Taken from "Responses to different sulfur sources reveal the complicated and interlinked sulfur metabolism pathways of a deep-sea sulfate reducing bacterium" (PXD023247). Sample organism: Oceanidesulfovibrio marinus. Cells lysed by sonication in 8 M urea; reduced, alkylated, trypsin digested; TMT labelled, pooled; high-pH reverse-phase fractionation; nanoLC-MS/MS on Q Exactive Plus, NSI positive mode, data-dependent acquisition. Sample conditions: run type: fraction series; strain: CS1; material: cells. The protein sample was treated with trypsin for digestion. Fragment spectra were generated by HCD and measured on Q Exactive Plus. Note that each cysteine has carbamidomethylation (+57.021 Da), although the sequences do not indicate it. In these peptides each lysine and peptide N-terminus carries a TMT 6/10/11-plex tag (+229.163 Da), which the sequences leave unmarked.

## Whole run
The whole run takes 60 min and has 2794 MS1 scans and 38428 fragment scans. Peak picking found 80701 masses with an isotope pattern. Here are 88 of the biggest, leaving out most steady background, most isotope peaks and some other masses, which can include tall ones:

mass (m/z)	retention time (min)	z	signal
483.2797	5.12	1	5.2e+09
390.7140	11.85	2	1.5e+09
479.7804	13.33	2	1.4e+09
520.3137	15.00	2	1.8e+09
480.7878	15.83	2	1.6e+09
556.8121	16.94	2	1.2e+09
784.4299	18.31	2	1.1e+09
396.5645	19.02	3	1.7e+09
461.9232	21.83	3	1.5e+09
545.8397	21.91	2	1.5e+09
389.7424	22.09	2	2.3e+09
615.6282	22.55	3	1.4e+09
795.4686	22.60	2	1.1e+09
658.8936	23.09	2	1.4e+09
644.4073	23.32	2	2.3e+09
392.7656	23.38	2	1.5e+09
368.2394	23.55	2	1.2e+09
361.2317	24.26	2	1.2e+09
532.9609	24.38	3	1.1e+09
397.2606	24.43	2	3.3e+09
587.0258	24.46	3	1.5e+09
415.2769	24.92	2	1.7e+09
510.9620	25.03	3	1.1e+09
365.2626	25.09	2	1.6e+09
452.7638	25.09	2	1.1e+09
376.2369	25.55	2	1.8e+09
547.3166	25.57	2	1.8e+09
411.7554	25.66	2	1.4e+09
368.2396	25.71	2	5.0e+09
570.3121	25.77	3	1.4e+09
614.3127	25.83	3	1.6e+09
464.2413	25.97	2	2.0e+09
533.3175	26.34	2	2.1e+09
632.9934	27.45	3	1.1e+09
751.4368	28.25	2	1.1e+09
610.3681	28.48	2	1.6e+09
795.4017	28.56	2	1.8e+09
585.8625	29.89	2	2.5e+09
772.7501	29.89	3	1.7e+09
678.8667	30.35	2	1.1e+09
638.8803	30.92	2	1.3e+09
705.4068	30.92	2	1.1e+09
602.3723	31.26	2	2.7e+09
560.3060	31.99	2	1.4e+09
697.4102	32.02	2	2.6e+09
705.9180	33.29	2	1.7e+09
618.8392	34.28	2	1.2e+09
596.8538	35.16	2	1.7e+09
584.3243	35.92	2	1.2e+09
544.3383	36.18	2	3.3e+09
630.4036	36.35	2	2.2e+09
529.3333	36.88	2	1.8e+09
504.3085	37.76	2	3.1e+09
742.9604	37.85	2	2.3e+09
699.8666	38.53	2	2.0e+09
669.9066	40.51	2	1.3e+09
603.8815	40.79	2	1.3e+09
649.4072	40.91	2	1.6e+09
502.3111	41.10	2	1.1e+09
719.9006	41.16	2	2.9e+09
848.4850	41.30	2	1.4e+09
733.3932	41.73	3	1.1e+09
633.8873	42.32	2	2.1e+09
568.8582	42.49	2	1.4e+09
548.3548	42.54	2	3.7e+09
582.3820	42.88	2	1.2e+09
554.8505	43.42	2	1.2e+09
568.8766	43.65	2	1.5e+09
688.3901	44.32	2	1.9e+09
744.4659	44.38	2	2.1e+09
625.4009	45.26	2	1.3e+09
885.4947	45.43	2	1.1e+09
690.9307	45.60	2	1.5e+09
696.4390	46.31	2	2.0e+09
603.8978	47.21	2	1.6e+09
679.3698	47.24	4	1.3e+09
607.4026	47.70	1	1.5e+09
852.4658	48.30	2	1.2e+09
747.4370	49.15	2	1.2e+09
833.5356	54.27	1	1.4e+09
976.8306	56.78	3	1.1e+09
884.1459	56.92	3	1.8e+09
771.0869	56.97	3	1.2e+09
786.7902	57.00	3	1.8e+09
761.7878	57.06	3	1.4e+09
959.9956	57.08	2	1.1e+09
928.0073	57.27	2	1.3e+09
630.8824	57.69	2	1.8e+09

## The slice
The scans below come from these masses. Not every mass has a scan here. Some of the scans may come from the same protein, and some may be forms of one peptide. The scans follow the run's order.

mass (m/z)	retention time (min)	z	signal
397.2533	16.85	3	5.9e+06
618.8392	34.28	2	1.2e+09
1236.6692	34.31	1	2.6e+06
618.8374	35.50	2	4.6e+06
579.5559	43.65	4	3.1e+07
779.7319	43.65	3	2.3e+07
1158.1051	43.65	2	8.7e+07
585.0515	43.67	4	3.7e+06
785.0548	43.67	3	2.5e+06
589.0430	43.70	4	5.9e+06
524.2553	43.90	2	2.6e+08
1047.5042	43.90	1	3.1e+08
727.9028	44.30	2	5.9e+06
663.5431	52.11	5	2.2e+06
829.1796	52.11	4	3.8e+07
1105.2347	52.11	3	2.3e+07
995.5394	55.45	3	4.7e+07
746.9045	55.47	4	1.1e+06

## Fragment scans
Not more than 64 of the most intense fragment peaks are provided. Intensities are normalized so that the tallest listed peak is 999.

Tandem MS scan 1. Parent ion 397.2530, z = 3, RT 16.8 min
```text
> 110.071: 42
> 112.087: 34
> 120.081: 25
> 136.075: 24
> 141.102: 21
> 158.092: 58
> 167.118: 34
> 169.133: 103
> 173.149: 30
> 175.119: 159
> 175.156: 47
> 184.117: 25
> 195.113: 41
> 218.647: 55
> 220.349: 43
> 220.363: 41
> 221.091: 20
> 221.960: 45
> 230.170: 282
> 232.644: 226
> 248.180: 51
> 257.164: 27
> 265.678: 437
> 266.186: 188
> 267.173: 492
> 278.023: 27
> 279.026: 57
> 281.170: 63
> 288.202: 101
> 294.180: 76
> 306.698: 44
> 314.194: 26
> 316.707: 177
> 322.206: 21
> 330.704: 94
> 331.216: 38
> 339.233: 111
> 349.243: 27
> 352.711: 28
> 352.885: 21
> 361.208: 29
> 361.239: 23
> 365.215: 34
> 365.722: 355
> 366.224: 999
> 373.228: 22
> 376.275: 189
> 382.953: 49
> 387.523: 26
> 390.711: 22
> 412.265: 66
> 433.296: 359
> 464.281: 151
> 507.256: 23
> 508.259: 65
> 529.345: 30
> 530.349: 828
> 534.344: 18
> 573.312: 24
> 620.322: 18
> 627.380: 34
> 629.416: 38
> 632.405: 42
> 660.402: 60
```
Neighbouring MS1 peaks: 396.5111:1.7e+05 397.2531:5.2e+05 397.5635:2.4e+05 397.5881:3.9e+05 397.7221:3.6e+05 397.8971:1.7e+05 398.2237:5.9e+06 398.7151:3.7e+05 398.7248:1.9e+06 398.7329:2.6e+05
Leading candidate: HPPVPGK (confidence 98%)
From: DUF4198 domain-containing protein (DQK91_18590, A0A6P1ZCS2)
Assigned peaks: 110.07 = imm. H, 184.12 = b1++, 230.17 = cleaved tag, 232.64 = b2++, 257.16 = y3-NH3++, 265.68 = y3++, 281.17 = b3++, 294.18 = internal-PPV, 306.70 = y4-NH3++, 330.70 = b4++, 339.23 = a1+, 376.28 = y1+, 412.27 = y6++, 433.30 = y2+, 464.28 = b2+, 530.35 = y3+, 629.42 = y4+, 632.41 = a4+, 660.40 = b4+

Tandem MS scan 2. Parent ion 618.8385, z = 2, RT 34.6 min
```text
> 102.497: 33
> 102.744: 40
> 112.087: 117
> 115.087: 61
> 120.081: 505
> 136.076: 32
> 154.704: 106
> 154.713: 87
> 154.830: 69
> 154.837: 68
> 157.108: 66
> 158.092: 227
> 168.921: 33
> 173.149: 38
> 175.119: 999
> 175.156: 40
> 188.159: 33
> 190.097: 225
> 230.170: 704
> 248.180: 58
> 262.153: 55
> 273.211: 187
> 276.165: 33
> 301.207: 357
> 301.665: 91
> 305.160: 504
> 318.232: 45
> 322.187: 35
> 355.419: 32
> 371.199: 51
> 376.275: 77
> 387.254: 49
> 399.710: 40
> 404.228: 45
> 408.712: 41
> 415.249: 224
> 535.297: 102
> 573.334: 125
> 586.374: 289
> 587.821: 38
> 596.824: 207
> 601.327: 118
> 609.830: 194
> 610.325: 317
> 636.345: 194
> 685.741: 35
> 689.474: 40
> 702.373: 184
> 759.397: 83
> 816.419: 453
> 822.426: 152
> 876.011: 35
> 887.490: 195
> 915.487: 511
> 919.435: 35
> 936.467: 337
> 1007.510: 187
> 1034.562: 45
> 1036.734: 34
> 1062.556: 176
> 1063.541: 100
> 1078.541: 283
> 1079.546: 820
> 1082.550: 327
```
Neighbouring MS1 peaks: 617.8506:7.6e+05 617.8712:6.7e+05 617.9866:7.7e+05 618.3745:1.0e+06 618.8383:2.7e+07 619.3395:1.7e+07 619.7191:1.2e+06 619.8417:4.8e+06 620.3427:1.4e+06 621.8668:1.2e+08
Leading candidate: ANWTGGVFR (confidence 99%)
From: DUF4198 domain-containing protein (DQK91_18590, A0A6P1ZCS2)
Assigned peaks: 112.09 = imm. R-NH3, 120.08 = imm. F, 157.11 = y1-H2O+, 158.09 = y1-NH3+, 175.12 = y1+, 230.17 = cleaved tag, 273.21 = a1+, 301.21 = b1+, 305.16 = y2-NH3+, 322.19 = y2+, 387.25 = a2+, 404.23 = y3-NH3+, 415.25 = b2+, 535.30 = y5+, 573.33 = a3+, 601.33 = b3+, 609.83 = p-H2O++, 610.33 = p-NH3++, 636.35 = y6+, 702.37 = b4+, 759.40 = b5+, 816.42 = b6+, 822.43 = y7+, 887.49 = a7+, 915.49 = b7+, 919.44 = y8-NH3+, 936.47 = y8+, 1034.56 = a8+, 1062.56 = b8+

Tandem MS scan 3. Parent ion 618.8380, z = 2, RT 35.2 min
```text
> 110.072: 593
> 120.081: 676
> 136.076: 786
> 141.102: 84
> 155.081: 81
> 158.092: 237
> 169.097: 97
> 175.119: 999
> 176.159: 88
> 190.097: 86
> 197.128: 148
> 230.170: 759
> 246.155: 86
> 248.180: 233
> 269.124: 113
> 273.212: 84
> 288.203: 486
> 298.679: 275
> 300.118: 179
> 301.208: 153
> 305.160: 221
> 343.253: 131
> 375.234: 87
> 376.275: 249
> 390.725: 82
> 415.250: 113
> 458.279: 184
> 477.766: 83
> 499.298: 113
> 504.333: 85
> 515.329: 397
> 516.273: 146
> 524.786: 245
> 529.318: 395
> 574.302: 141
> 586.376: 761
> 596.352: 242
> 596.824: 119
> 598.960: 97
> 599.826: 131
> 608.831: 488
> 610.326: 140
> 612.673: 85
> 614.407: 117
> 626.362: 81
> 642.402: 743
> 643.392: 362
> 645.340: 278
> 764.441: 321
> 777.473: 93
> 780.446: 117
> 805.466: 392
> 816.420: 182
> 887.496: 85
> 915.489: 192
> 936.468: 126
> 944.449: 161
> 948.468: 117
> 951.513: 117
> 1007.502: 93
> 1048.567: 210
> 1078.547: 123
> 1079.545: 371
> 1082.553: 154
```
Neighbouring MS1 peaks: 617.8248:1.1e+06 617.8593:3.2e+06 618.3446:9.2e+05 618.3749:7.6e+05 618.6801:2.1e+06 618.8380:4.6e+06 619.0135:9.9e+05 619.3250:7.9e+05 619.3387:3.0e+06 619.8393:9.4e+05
Same precursor as scan 2. Recurring here: scan 2's b1+, b2+, b6+, b7+, y1+ and y8+.
Leading candidate: ANWTGGVFR (confidence 99%)
From: DUF4198 domain-containing protein (DQK91_18590, A0A6P1ZCS2)
Assigned peaks: 120.08 = imm. F, 158.09 = y1-NH3+, 175.12 = y1+, 230.17 = cleaved tag, 273.21 = a1+, 301.21 = b1+, 305.16 = y2-NH3+, 415.25 = b2+, 610.33 = p-NH3++, 816.42 = b6+, 887.50 = a7+, 915.49 = b7+, 936.47 = y8+

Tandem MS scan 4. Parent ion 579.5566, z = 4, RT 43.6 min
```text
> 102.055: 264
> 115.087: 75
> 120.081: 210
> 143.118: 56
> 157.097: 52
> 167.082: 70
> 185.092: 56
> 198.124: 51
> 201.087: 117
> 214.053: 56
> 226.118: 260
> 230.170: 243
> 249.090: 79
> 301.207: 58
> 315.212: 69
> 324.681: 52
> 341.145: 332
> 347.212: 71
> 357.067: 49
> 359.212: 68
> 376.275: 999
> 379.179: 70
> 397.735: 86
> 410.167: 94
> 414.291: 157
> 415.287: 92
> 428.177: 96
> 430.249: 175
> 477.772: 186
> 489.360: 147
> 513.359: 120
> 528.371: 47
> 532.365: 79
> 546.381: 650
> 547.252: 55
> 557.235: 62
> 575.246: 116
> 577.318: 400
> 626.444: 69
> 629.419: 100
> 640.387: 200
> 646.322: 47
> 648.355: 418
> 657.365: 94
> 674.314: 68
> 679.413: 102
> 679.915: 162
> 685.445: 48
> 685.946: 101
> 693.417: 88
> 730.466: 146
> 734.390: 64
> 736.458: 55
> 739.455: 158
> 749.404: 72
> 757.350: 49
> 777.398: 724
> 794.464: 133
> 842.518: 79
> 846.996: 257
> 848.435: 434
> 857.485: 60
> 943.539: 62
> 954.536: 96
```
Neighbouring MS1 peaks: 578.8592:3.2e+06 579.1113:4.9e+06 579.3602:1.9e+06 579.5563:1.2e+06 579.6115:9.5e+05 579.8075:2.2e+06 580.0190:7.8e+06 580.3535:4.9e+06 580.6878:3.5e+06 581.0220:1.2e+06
Leading candidate: EAFAEAPQDSFVTM[+15.9949]GIK (confidence 99%)
From: DUF4198 domain-containing protein (DQK91_18590, A0A6P1ZCS2)
Assigned peaks: 102.06 = imm. E, 120.08 = imm. F, 198.12 = internal-PQ-CO, 201.09 = internal-AE, 226.12 = internal-PQ, 230.17 = cleaved tag, 249.09 = internal-TM[+15.9949], 315.21 = y4-CH4SO++, 341.15 = internal-PQD, 347.21 = y4++, 359.21 = b1+, 376.28 = y1+, 397.74 = y5++, 428.18 = internal-PQDS, 430.25 = b2+, 489.36 = y2+, 528.37 = y3-H2O+, 546.38 = y3+, 575.25 = internal-PQDSF, 577.32 = b3+, 629.42 = y4-CH4SO+, 648.36 = b4+, 674.31 = internal-PQDSFV, 693.42 = y4+, 730.47 = y5-CH4SO+, 734.39 = y11++, 749.40 = a5+, 777.40 = b5+, 794.46 = y5+, 848.44 = b6+
Probable co-eluting peptide: LLGISEIGKPGEQGVK (4+), giving 513.36 = b3+, 532.37 = y3+, 626.44 = b4+, 842.52 = b6+, 943.54 = y7+

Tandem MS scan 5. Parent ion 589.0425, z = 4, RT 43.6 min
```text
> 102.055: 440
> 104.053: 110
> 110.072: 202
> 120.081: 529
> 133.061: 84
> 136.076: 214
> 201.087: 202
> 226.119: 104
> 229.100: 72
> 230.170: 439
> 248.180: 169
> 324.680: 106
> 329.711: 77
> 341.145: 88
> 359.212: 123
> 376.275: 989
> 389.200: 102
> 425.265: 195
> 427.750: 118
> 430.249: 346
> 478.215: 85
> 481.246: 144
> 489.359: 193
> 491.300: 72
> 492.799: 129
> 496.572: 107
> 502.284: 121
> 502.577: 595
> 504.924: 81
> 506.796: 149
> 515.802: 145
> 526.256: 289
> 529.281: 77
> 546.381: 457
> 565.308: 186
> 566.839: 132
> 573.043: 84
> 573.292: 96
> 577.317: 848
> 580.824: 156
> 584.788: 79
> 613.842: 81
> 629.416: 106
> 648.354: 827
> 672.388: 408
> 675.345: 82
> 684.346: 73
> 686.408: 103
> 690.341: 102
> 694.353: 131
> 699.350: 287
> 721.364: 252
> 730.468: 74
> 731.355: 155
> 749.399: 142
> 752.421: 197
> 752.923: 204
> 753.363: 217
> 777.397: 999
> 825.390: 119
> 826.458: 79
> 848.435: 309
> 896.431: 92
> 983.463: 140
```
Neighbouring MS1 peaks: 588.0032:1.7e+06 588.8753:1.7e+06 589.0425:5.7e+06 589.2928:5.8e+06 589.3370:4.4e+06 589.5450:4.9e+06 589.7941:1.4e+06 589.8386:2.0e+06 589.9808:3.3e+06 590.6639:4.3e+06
Compared with scan 4, this peptide measures about 37.94 Da heavier. The peaks in common include that scan's b2+, b3+, b4+, b5+, b6+, y1+, y2+ and y3+. Shifted by that mass, divided by the ion's charge: scan 4's y11++ to 753.36.
Leading candidate: EAFAEAPQDSFVTM[+15.9949]GIK and a calcium ion in place of two protons (+37.947 Da), position not fixed by the fragments (confidence 85%)
From: DUF4198 domain-containing protein (DQK91_18590, A0A6P1ZCS2)
Assigned peaks: 102.06 = imm. E, 104.05 = imm. M, 120.08 = imm. F, 201.09 = internal-AE, 226.12 = internal-PQ, 230.17 = cleaved tag, 359.21 = b1+, 376.28 = y1+, 430.25 = b2+, 489.36 = y2+, 546.38 = y3+, 573.04 = p-CH4SO++++, 573.29 = p-CH4SO++++ isotope, 577.32 = b3+, 584.79 = p-NH3++++, 629.42 = y4-CH4SO+, 648.35 = b4+, 721.36 = y11-CH4SO++, 730.47 = y5-CH4SO+, 749.40 = a5+, 753.36 = y11++, 777.40 = b5+, 848.44 = b6+

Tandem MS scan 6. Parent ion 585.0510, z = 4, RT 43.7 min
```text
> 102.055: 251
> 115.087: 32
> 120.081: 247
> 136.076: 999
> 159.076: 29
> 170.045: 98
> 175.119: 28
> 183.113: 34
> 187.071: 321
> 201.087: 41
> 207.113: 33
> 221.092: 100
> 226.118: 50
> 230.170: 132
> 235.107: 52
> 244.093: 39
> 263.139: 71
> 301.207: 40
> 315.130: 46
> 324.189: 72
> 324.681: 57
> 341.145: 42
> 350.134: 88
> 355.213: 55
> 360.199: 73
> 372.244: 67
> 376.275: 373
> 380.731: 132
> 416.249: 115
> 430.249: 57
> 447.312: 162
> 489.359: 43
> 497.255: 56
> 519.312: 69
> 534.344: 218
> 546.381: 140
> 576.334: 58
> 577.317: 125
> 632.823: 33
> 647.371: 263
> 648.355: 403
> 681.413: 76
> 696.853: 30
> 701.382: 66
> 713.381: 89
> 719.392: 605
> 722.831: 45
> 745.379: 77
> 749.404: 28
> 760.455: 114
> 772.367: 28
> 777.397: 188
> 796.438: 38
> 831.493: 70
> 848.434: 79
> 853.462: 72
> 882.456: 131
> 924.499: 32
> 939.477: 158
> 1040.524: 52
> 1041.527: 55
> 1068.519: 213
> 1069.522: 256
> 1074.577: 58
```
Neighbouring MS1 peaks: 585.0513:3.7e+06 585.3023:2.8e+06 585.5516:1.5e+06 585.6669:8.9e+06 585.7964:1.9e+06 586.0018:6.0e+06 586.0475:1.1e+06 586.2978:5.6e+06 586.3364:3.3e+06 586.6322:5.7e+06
Relative to scan 4, the neutral mass is about 21.98 Da heavier. The peaks in common include that scan's b2+, b3+, b4+, b5+, b6+, y1+, y2+ and y3+. Shifted by that mass, divided by the ion's charge: scan 4's y11++ to 745.38.
Leading candidate: EAFAEAPQDSFVTM[+15.9949]GIK and a sodium ion in place of a proton (+21.982 Da), position not fixed by the fragments (confidence 90%)
From: DUF4198 domain-containing protein (DQK91_18590, A0A6P1ZCS2)
Assigned peaks: 102.06 = imm. E, 120.08 = imm. F, 230.17 = cleaved tag, 376.28 = y1+, 430.25 = b2+, 489.36 = y2+, 546.38 = y3+, 577.32 = b3+, 632.82 = y9++, 648.36 = b4+, 696.85 = y10++, 713.38 = y11-CH4SO++, 745.38 = y11++, 749.40 = a5+, 777.40 = b5+, 848.43 = b6+

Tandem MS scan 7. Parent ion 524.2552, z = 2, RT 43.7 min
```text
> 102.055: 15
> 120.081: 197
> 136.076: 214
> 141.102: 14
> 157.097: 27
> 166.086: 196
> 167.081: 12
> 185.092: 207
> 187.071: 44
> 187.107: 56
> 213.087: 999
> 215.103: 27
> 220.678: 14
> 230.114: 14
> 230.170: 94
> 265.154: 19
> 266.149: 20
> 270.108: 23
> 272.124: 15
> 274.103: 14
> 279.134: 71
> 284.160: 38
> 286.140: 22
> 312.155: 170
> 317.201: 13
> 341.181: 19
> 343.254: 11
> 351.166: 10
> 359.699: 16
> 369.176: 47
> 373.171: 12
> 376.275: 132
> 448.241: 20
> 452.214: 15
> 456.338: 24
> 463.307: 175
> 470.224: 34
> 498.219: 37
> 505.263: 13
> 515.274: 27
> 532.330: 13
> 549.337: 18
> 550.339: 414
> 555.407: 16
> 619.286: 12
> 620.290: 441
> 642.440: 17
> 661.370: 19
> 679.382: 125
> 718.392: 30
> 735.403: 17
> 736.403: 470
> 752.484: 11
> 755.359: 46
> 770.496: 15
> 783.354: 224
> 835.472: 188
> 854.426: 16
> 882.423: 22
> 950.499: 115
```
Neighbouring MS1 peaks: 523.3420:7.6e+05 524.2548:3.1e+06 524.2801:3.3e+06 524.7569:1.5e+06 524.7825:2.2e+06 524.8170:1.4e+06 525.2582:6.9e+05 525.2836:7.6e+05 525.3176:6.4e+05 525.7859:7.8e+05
Leading candidate: SMGDYVF (confidence 98%)
From: DUF4198 domain-containing protein (DQK91_18590, A0A6P1ZCS2)
Assigned peaks: 120.08 = imm. F, 136.08 = imm. Y, 166.09 = y1+, 230.17 = cleaved tag, 265.15 = y2+, 317.20 = b1+, 448.24 = b2+, 505.26 = b3+, 620.29 = b4+, 755.36 = a5+, 783.35 = b5+, 854.43 = a6+, 882.42 = b6+

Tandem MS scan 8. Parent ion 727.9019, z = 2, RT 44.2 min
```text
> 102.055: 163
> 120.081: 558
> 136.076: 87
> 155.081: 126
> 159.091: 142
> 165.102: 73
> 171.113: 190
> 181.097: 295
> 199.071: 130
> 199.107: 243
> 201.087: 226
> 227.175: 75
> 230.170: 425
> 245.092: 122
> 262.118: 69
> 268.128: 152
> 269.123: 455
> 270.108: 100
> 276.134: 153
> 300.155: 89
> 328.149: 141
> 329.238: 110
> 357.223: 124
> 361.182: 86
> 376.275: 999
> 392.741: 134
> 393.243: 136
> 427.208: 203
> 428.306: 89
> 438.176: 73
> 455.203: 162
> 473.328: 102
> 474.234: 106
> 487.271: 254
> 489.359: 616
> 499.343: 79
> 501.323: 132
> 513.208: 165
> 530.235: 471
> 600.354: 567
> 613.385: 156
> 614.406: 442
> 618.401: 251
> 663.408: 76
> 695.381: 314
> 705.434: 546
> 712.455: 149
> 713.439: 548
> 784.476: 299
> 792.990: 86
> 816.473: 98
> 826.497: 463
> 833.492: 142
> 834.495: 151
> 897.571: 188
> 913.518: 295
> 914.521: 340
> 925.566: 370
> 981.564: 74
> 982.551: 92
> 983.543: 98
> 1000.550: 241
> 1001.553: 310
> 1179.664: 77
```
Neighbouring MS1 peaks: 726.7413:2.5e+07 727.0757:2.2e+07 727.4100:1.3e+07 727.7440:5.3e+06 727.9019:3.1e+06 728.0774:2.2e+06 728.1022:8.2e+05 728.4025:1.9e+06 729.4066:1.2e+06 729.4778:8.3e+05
Leading candidate: VVANVGGVPGNWG (confidence 99%)
From: DUF4198 domain-containing protein (DQK91_18590, A0A6P1ZCS2)
Assigned peaks: 159.09 = imm. W, 230.17 = cleaved tag, 262.12 = y2+, 329.24 = b1+, 428.31 = b2+, 499.34 = b3+, 513.21 = y5-NH3+, 530.24 = y5+, 613.39 = b4+, 712.46 = b5+, 826.50 = b7+, 897.57 = a8+, 925.57 = b8+

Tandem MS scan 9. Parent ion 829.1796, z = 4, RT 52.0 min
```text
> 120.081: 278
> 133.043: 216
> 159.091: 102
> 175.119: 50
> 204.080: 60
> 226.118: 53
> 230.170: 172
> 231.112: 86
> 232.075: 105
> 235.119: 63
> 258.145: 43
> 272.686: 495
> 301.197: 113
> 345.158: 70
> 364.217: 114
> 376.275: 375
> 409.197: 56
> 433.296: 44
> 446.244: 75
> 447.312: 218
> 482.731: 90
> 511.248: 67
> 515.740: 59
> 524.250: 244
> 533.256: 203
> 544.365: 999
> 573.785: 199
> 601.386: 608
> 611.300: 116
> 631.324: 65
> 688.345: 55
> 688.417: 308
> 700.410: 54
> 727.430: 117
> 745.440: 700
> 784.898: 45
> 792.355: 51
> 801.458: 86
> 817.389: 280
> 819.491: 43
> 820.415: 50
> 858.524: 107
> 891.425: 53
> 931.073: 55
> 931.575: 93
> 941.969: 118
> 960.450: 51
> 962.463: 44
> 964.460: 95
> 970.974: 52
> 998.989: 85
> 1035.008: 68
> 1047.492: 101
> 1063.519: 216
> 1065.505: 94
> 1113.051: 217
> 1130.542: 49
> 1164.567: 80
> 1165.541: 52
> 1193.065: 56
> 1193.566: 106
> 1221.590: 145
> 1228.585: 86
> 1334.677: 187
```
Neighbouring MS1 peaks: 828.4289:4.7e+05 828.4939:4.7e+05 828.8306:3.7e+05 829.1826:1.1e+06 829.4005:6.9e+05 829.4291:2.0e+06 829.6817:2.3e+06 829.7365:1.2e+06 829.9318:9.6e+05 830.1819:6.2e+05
Leading candidate: TDANGEFTVGIPHAGWWGVCALGSGPAK (confidence 99%)
From: DUF4198 domain-containing protein (DQK91_18590, A0A6P1ZCS2)
Assigned peaks: 120.08 = imm. F, 133.04 = imm. C(cam), 159.09 = imm. W, 204.08 = internal-CA-CO, 226.12 = internal-GPA, 230.17 = cleaved tag, 232.08 = internal-CA, 235.12 = internal-PH, 258.15 = internal-TVG, 272.69 = y3++, 301.20 = y4++, 345.16 = internal-CAL, 364.22 = y6-H2O++, 376.28 = y1+, 446.24 = b2+, 447.31 = y2+, 544.37 = y3+, 601.39 = y4+, 631.32 = b4+, 688.35 = b5+, 688.42 = y5+, 727.43 = y6-H2O+, 745.44 = y6+, 784.90 = b13++, 817.39 = b6+, 820.42 = b14++, 858.52 = y7+, 941.97 = b16++, 964.46 = b7+, 1035.01 = b17++, 1047.49 = b8-H2O+, 1063.52 = b18++, 1065.51 = b8+, 1113.05 = b19++, 1164.57 = b9+, 1193.07 = b20++, 1193.57 = b20++ isotope, 1221.59 = b10+, 1228.59 = b21++, 1334.68 = b11+

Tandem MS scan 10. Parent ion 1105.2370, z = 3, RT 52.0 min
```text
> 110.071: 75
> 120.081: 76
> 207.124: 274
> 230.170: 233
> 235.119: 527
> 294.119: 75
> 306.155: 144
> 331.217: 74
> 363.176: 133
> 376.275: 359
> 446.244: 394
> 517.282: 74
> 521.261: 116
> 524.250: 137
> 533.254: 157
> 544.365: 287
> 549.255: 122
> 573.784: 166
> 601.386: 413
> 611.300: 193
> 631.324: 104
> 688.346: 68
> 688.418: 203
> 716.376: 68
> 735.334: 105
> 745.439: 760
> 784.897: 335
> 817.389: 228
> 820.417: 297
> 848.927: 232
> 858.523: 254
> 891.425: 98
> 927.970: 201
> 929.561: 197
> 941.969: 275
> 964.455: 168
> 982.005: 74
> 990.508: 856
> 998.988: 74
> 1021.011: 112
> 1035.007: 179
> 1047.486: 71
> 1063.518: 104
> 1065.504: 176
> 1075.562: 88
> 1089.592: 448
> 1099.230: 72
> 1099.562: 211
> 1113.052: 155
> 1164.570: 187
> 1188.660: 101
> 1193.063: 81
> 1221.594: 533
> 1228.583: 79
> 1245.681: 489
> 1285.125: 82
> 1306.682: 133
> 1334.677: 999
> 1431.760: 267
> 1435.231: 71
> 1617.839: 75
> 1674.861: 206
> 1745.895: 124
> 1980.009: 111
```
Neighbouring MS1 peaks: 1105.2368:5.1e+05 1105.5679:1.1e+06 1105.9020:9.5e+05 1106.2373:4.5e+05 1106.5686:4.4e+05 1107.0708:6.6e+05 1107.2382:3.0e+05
Same neutral mass as scan 9, in a different charge state and at about the same time. Recurring here: that scan's b20++, b21++, y1+, y3+, y4+, y5+, y6+ and y7+.
Leading candidate: TDANGEFTVGIPHAGWWGVCALGSGPAK (confidence 99%)
From: DUF4198 domain-containing protein (DQK91_18590, A0A6P1ZCS2)
Assigned peaks: 110.07 = imm. H, 120.08 = imm. F, 207.12 = internal-PH-CO, 230.17 = cleaved tag, 235.12 = internal-PH, 306.16 = internal-PHA, 331.22 = b1+, 363.18 = internal-PHAG, 376.28 = y1+, 446.24 = b2+, 517.28 = b3+, 544.37 = y3+, 549.26 = internal-PHAGW, 601.39 = y4+, 631.32 = b4+, 688.35 = b5+, 688.42 = y5+, 735.33 = internal-PHAGWW, 745.44 = y6+, 784.90 = b13++, 817.39 = b6+, 820.42 = b14++, 848.93 = b15++, 858.52 = y7+, 929.56 = y8+, 941.97 = b16++, 964.46 = b7+, 990.51 = y17++, 1035.01 = b17++, 1047.49 = b8-H2O+, 1063.52 = b18++, 1065.50 = b8+, 1075.56 = y19++, 1089.59 = y9+, 1099.23 = p-H2O+++, 1099.56 = p-NH3+++, 1113.05 = b19++, 1164.57 = b9+, 1188.66 = y10+, 1193.06 = b20++, 1221.59 = b10+, 1228.58 = b21++, 1245.68 = y11+, 1285.13 = b22++, 1306.68 = a11+, 1334.68 = b11+, 1431.76 = y12+, 1617.84 = y13+, 1674.86 = y14+, 1745.90 = y15+, 1980.01 = y17+

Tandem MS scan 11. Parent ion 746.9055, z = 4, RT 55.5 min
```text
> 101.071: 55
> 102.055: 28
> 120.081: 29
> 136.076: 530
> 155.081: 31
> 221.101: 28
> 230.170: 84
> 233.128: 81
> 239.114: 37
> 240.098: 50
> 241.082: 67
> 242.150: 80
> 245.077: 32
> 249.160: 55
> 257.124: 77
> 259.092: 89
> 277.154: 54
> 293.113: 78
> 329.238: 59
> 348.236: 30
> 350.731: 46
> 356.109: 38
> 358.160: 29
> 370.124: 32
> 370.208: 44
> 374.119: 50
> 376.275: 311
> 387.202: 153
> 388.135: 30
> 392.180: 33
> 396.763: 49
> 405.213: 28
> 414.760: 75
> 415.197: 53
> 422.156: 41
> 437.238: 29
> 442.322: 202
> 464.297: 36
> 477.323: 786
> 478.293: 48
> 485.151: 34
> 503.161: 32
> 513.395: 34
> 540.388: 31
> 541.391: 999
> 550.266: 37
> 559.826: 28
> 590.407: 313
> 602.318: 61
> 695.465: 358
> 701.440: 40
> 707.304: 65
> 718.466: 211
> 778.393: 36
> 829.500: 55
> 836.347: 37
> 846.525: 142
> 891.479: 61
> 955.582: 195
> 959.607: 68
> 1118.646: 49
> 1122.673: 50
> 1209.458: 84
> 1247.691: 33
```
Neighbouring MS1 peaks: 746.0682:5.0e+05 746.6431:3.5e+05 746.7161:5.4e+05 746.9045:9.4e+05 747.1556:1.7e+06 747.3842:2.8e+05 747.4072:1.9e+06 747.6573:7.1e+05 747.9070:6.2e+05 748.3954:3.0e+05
Leading candidate: VLVPGPYYEEEEDIYIQQITK (confidence 99%)
From: DUF4198 domain-containing protein (DQK91_18590, A0A6P1ZCS2)
Assigned peaks: 101.07 = imm. Q, 102.06 = imm. E, 136.08 = imm. Y, 155.08 = internal-PG, 230.17 = cleaved tag, 241.08 = internal-EE-H2O, 242.15 = internal-IQ, 245.08 = internal-ED, 249.16 = internal-IY-CO, 257.12 = internal-QQ, 259.09 = internal-EE, 277.15 = internal-IY, 293.11 = internal-YE, 329.24 = b1+, 350.73 = y4-H2O++, 356.11 = internal-EED-H2O, 358.16 = internal-EDI, 370.12 = internal-EEE-H2O, 370.21 = internal-IQQ, 374.12 = internal-EED, 376.28 = y1+, 388.14 = internal-EEE, 392.18 = internal-DIY, 405.21 = internal-YIQ, 414.76 = y5-H2O++, 415.20 = internal-PGPY, 422.16 = internal-YEE, 442.32 = b2+, 477.32 = y2+, 503.16 = internal-EEED, 513.40 = a3+, 541.39 = b3+, 590.41 = y3+, 695.47 = b5+, 701.44 = y4-NH3+, 707.30 = internal-PGPYYE, 718.47 = y4+, 829.50 = y5-NH3+, 846.53 = y5+, 955.58 = b7+, 959.61 = y6+, 1118.65 = b8+, 1122.67 = y7+, 1247.69 = b9+

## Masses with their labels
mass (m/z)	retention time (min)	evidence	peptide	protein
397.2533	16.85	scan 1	HPPVPGK	DUF4198 domain-containing protein (A0A6P1ZCS2)
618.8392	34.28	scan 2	ANWTGGVFR	DUF4198 domain-containing protein (A0A6P1ZCS2)
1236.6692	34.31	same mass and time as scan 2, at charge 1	ANWTGGVFR	DUF4198 domain-containing protein (A0A6P1ZCS2)
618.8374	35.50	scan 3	ANWTGGVFR	DUF4198 domain-containing protein (A0A6P1ZCS2)
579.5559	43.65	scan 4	EAFAEAPQDSFVTM[+15.9949]GIK	DUF4198 domain-containing protein (A0A6P1ZCS2)
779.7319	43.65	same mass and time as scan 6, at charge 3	EAFAEAPQDSFVTM[+15.9949]GIK with a sodium ion in place of a proton (+21.982 Da) (unlocalised)	DUF4198 domain-containing protein (A0A6P1ZCS2)
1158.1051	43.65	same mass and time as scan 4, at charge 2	EAFAEAPQDSFVTM[+15.9949]GIK	DUF4198 domain-containing protein (A0A6P1ZCS2)
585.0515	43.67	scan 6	EAFAEAPQDSFVTM[+15.9949]GIK + a sodium ion in place of a proton (+21.982 Da) (site open)	DUF4198 domain-containing protein (A0A6P1ZCS2)
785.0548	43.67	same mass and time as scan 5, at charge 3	EAFAEAPQDSFVTM[+15.9949]GIK plus a calcium ion in place of two protons (+37.947 Da), site not determined	DUF4198 domain-containing protein (A0A6P1ZCS2)
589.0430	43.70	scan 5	EAFAEAPQDSFVTM[+15.9949]GIK, carrying a calcium ion in place of two protons (+37.947 Da) at an undetermined site	DUF4198 domain-containing protein (A0A6P1ZCS2)
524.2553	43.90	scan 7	SMGDYVF	DUF4198 domain-containing protein (A0A6P1ZCS2)
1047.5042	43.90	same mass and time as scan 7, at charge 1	SMGDYVF	DUF4198 domain-containing protein (A0A6P1ZCS2)
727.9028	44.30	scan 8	VVANVGGVPGNWG	DUF4198 domain-containing protein (A0A6P1ZCS2)
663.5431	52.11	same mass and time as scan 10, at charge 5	TDANGEFTVGIPHAGWWGVCALGSGPAK	DUF4198 domain-containing protein (A0A6P1ZCS2)
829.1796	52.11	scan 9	TDANGEFTVGIPHAGWWGVCALGSGPAK	DUF4198 domain-containing protein (A0A6P1ZCS2)
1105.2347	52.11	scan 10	TDANGEFTVGIPHAGWWGVCALGSGPAK	DUF4198 domain-containing protein (A0A6P1ZCS2)
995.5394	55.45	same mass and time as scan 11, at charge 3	VLVPGPYYEEEEDIYIQQITK	DUF4198 domain-containing protein (A0A6P1ZCS2)
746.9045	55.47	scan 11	VLVPGPYYEEEEDIYIQQITK	DUF4198 domain-containing protein (A0A6P1ZCS2)

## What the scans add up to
- Scans 1, 2, 3, 4, 5, 6, 7, 8, 9, 10 and 11: 7 peptides of DUF4198 domain-containing protein (DQK91_18590, A0A6P1ZCS2). These scans cover residues 109-149, 166-174, 196-202 and 208-252 of its 273 residues.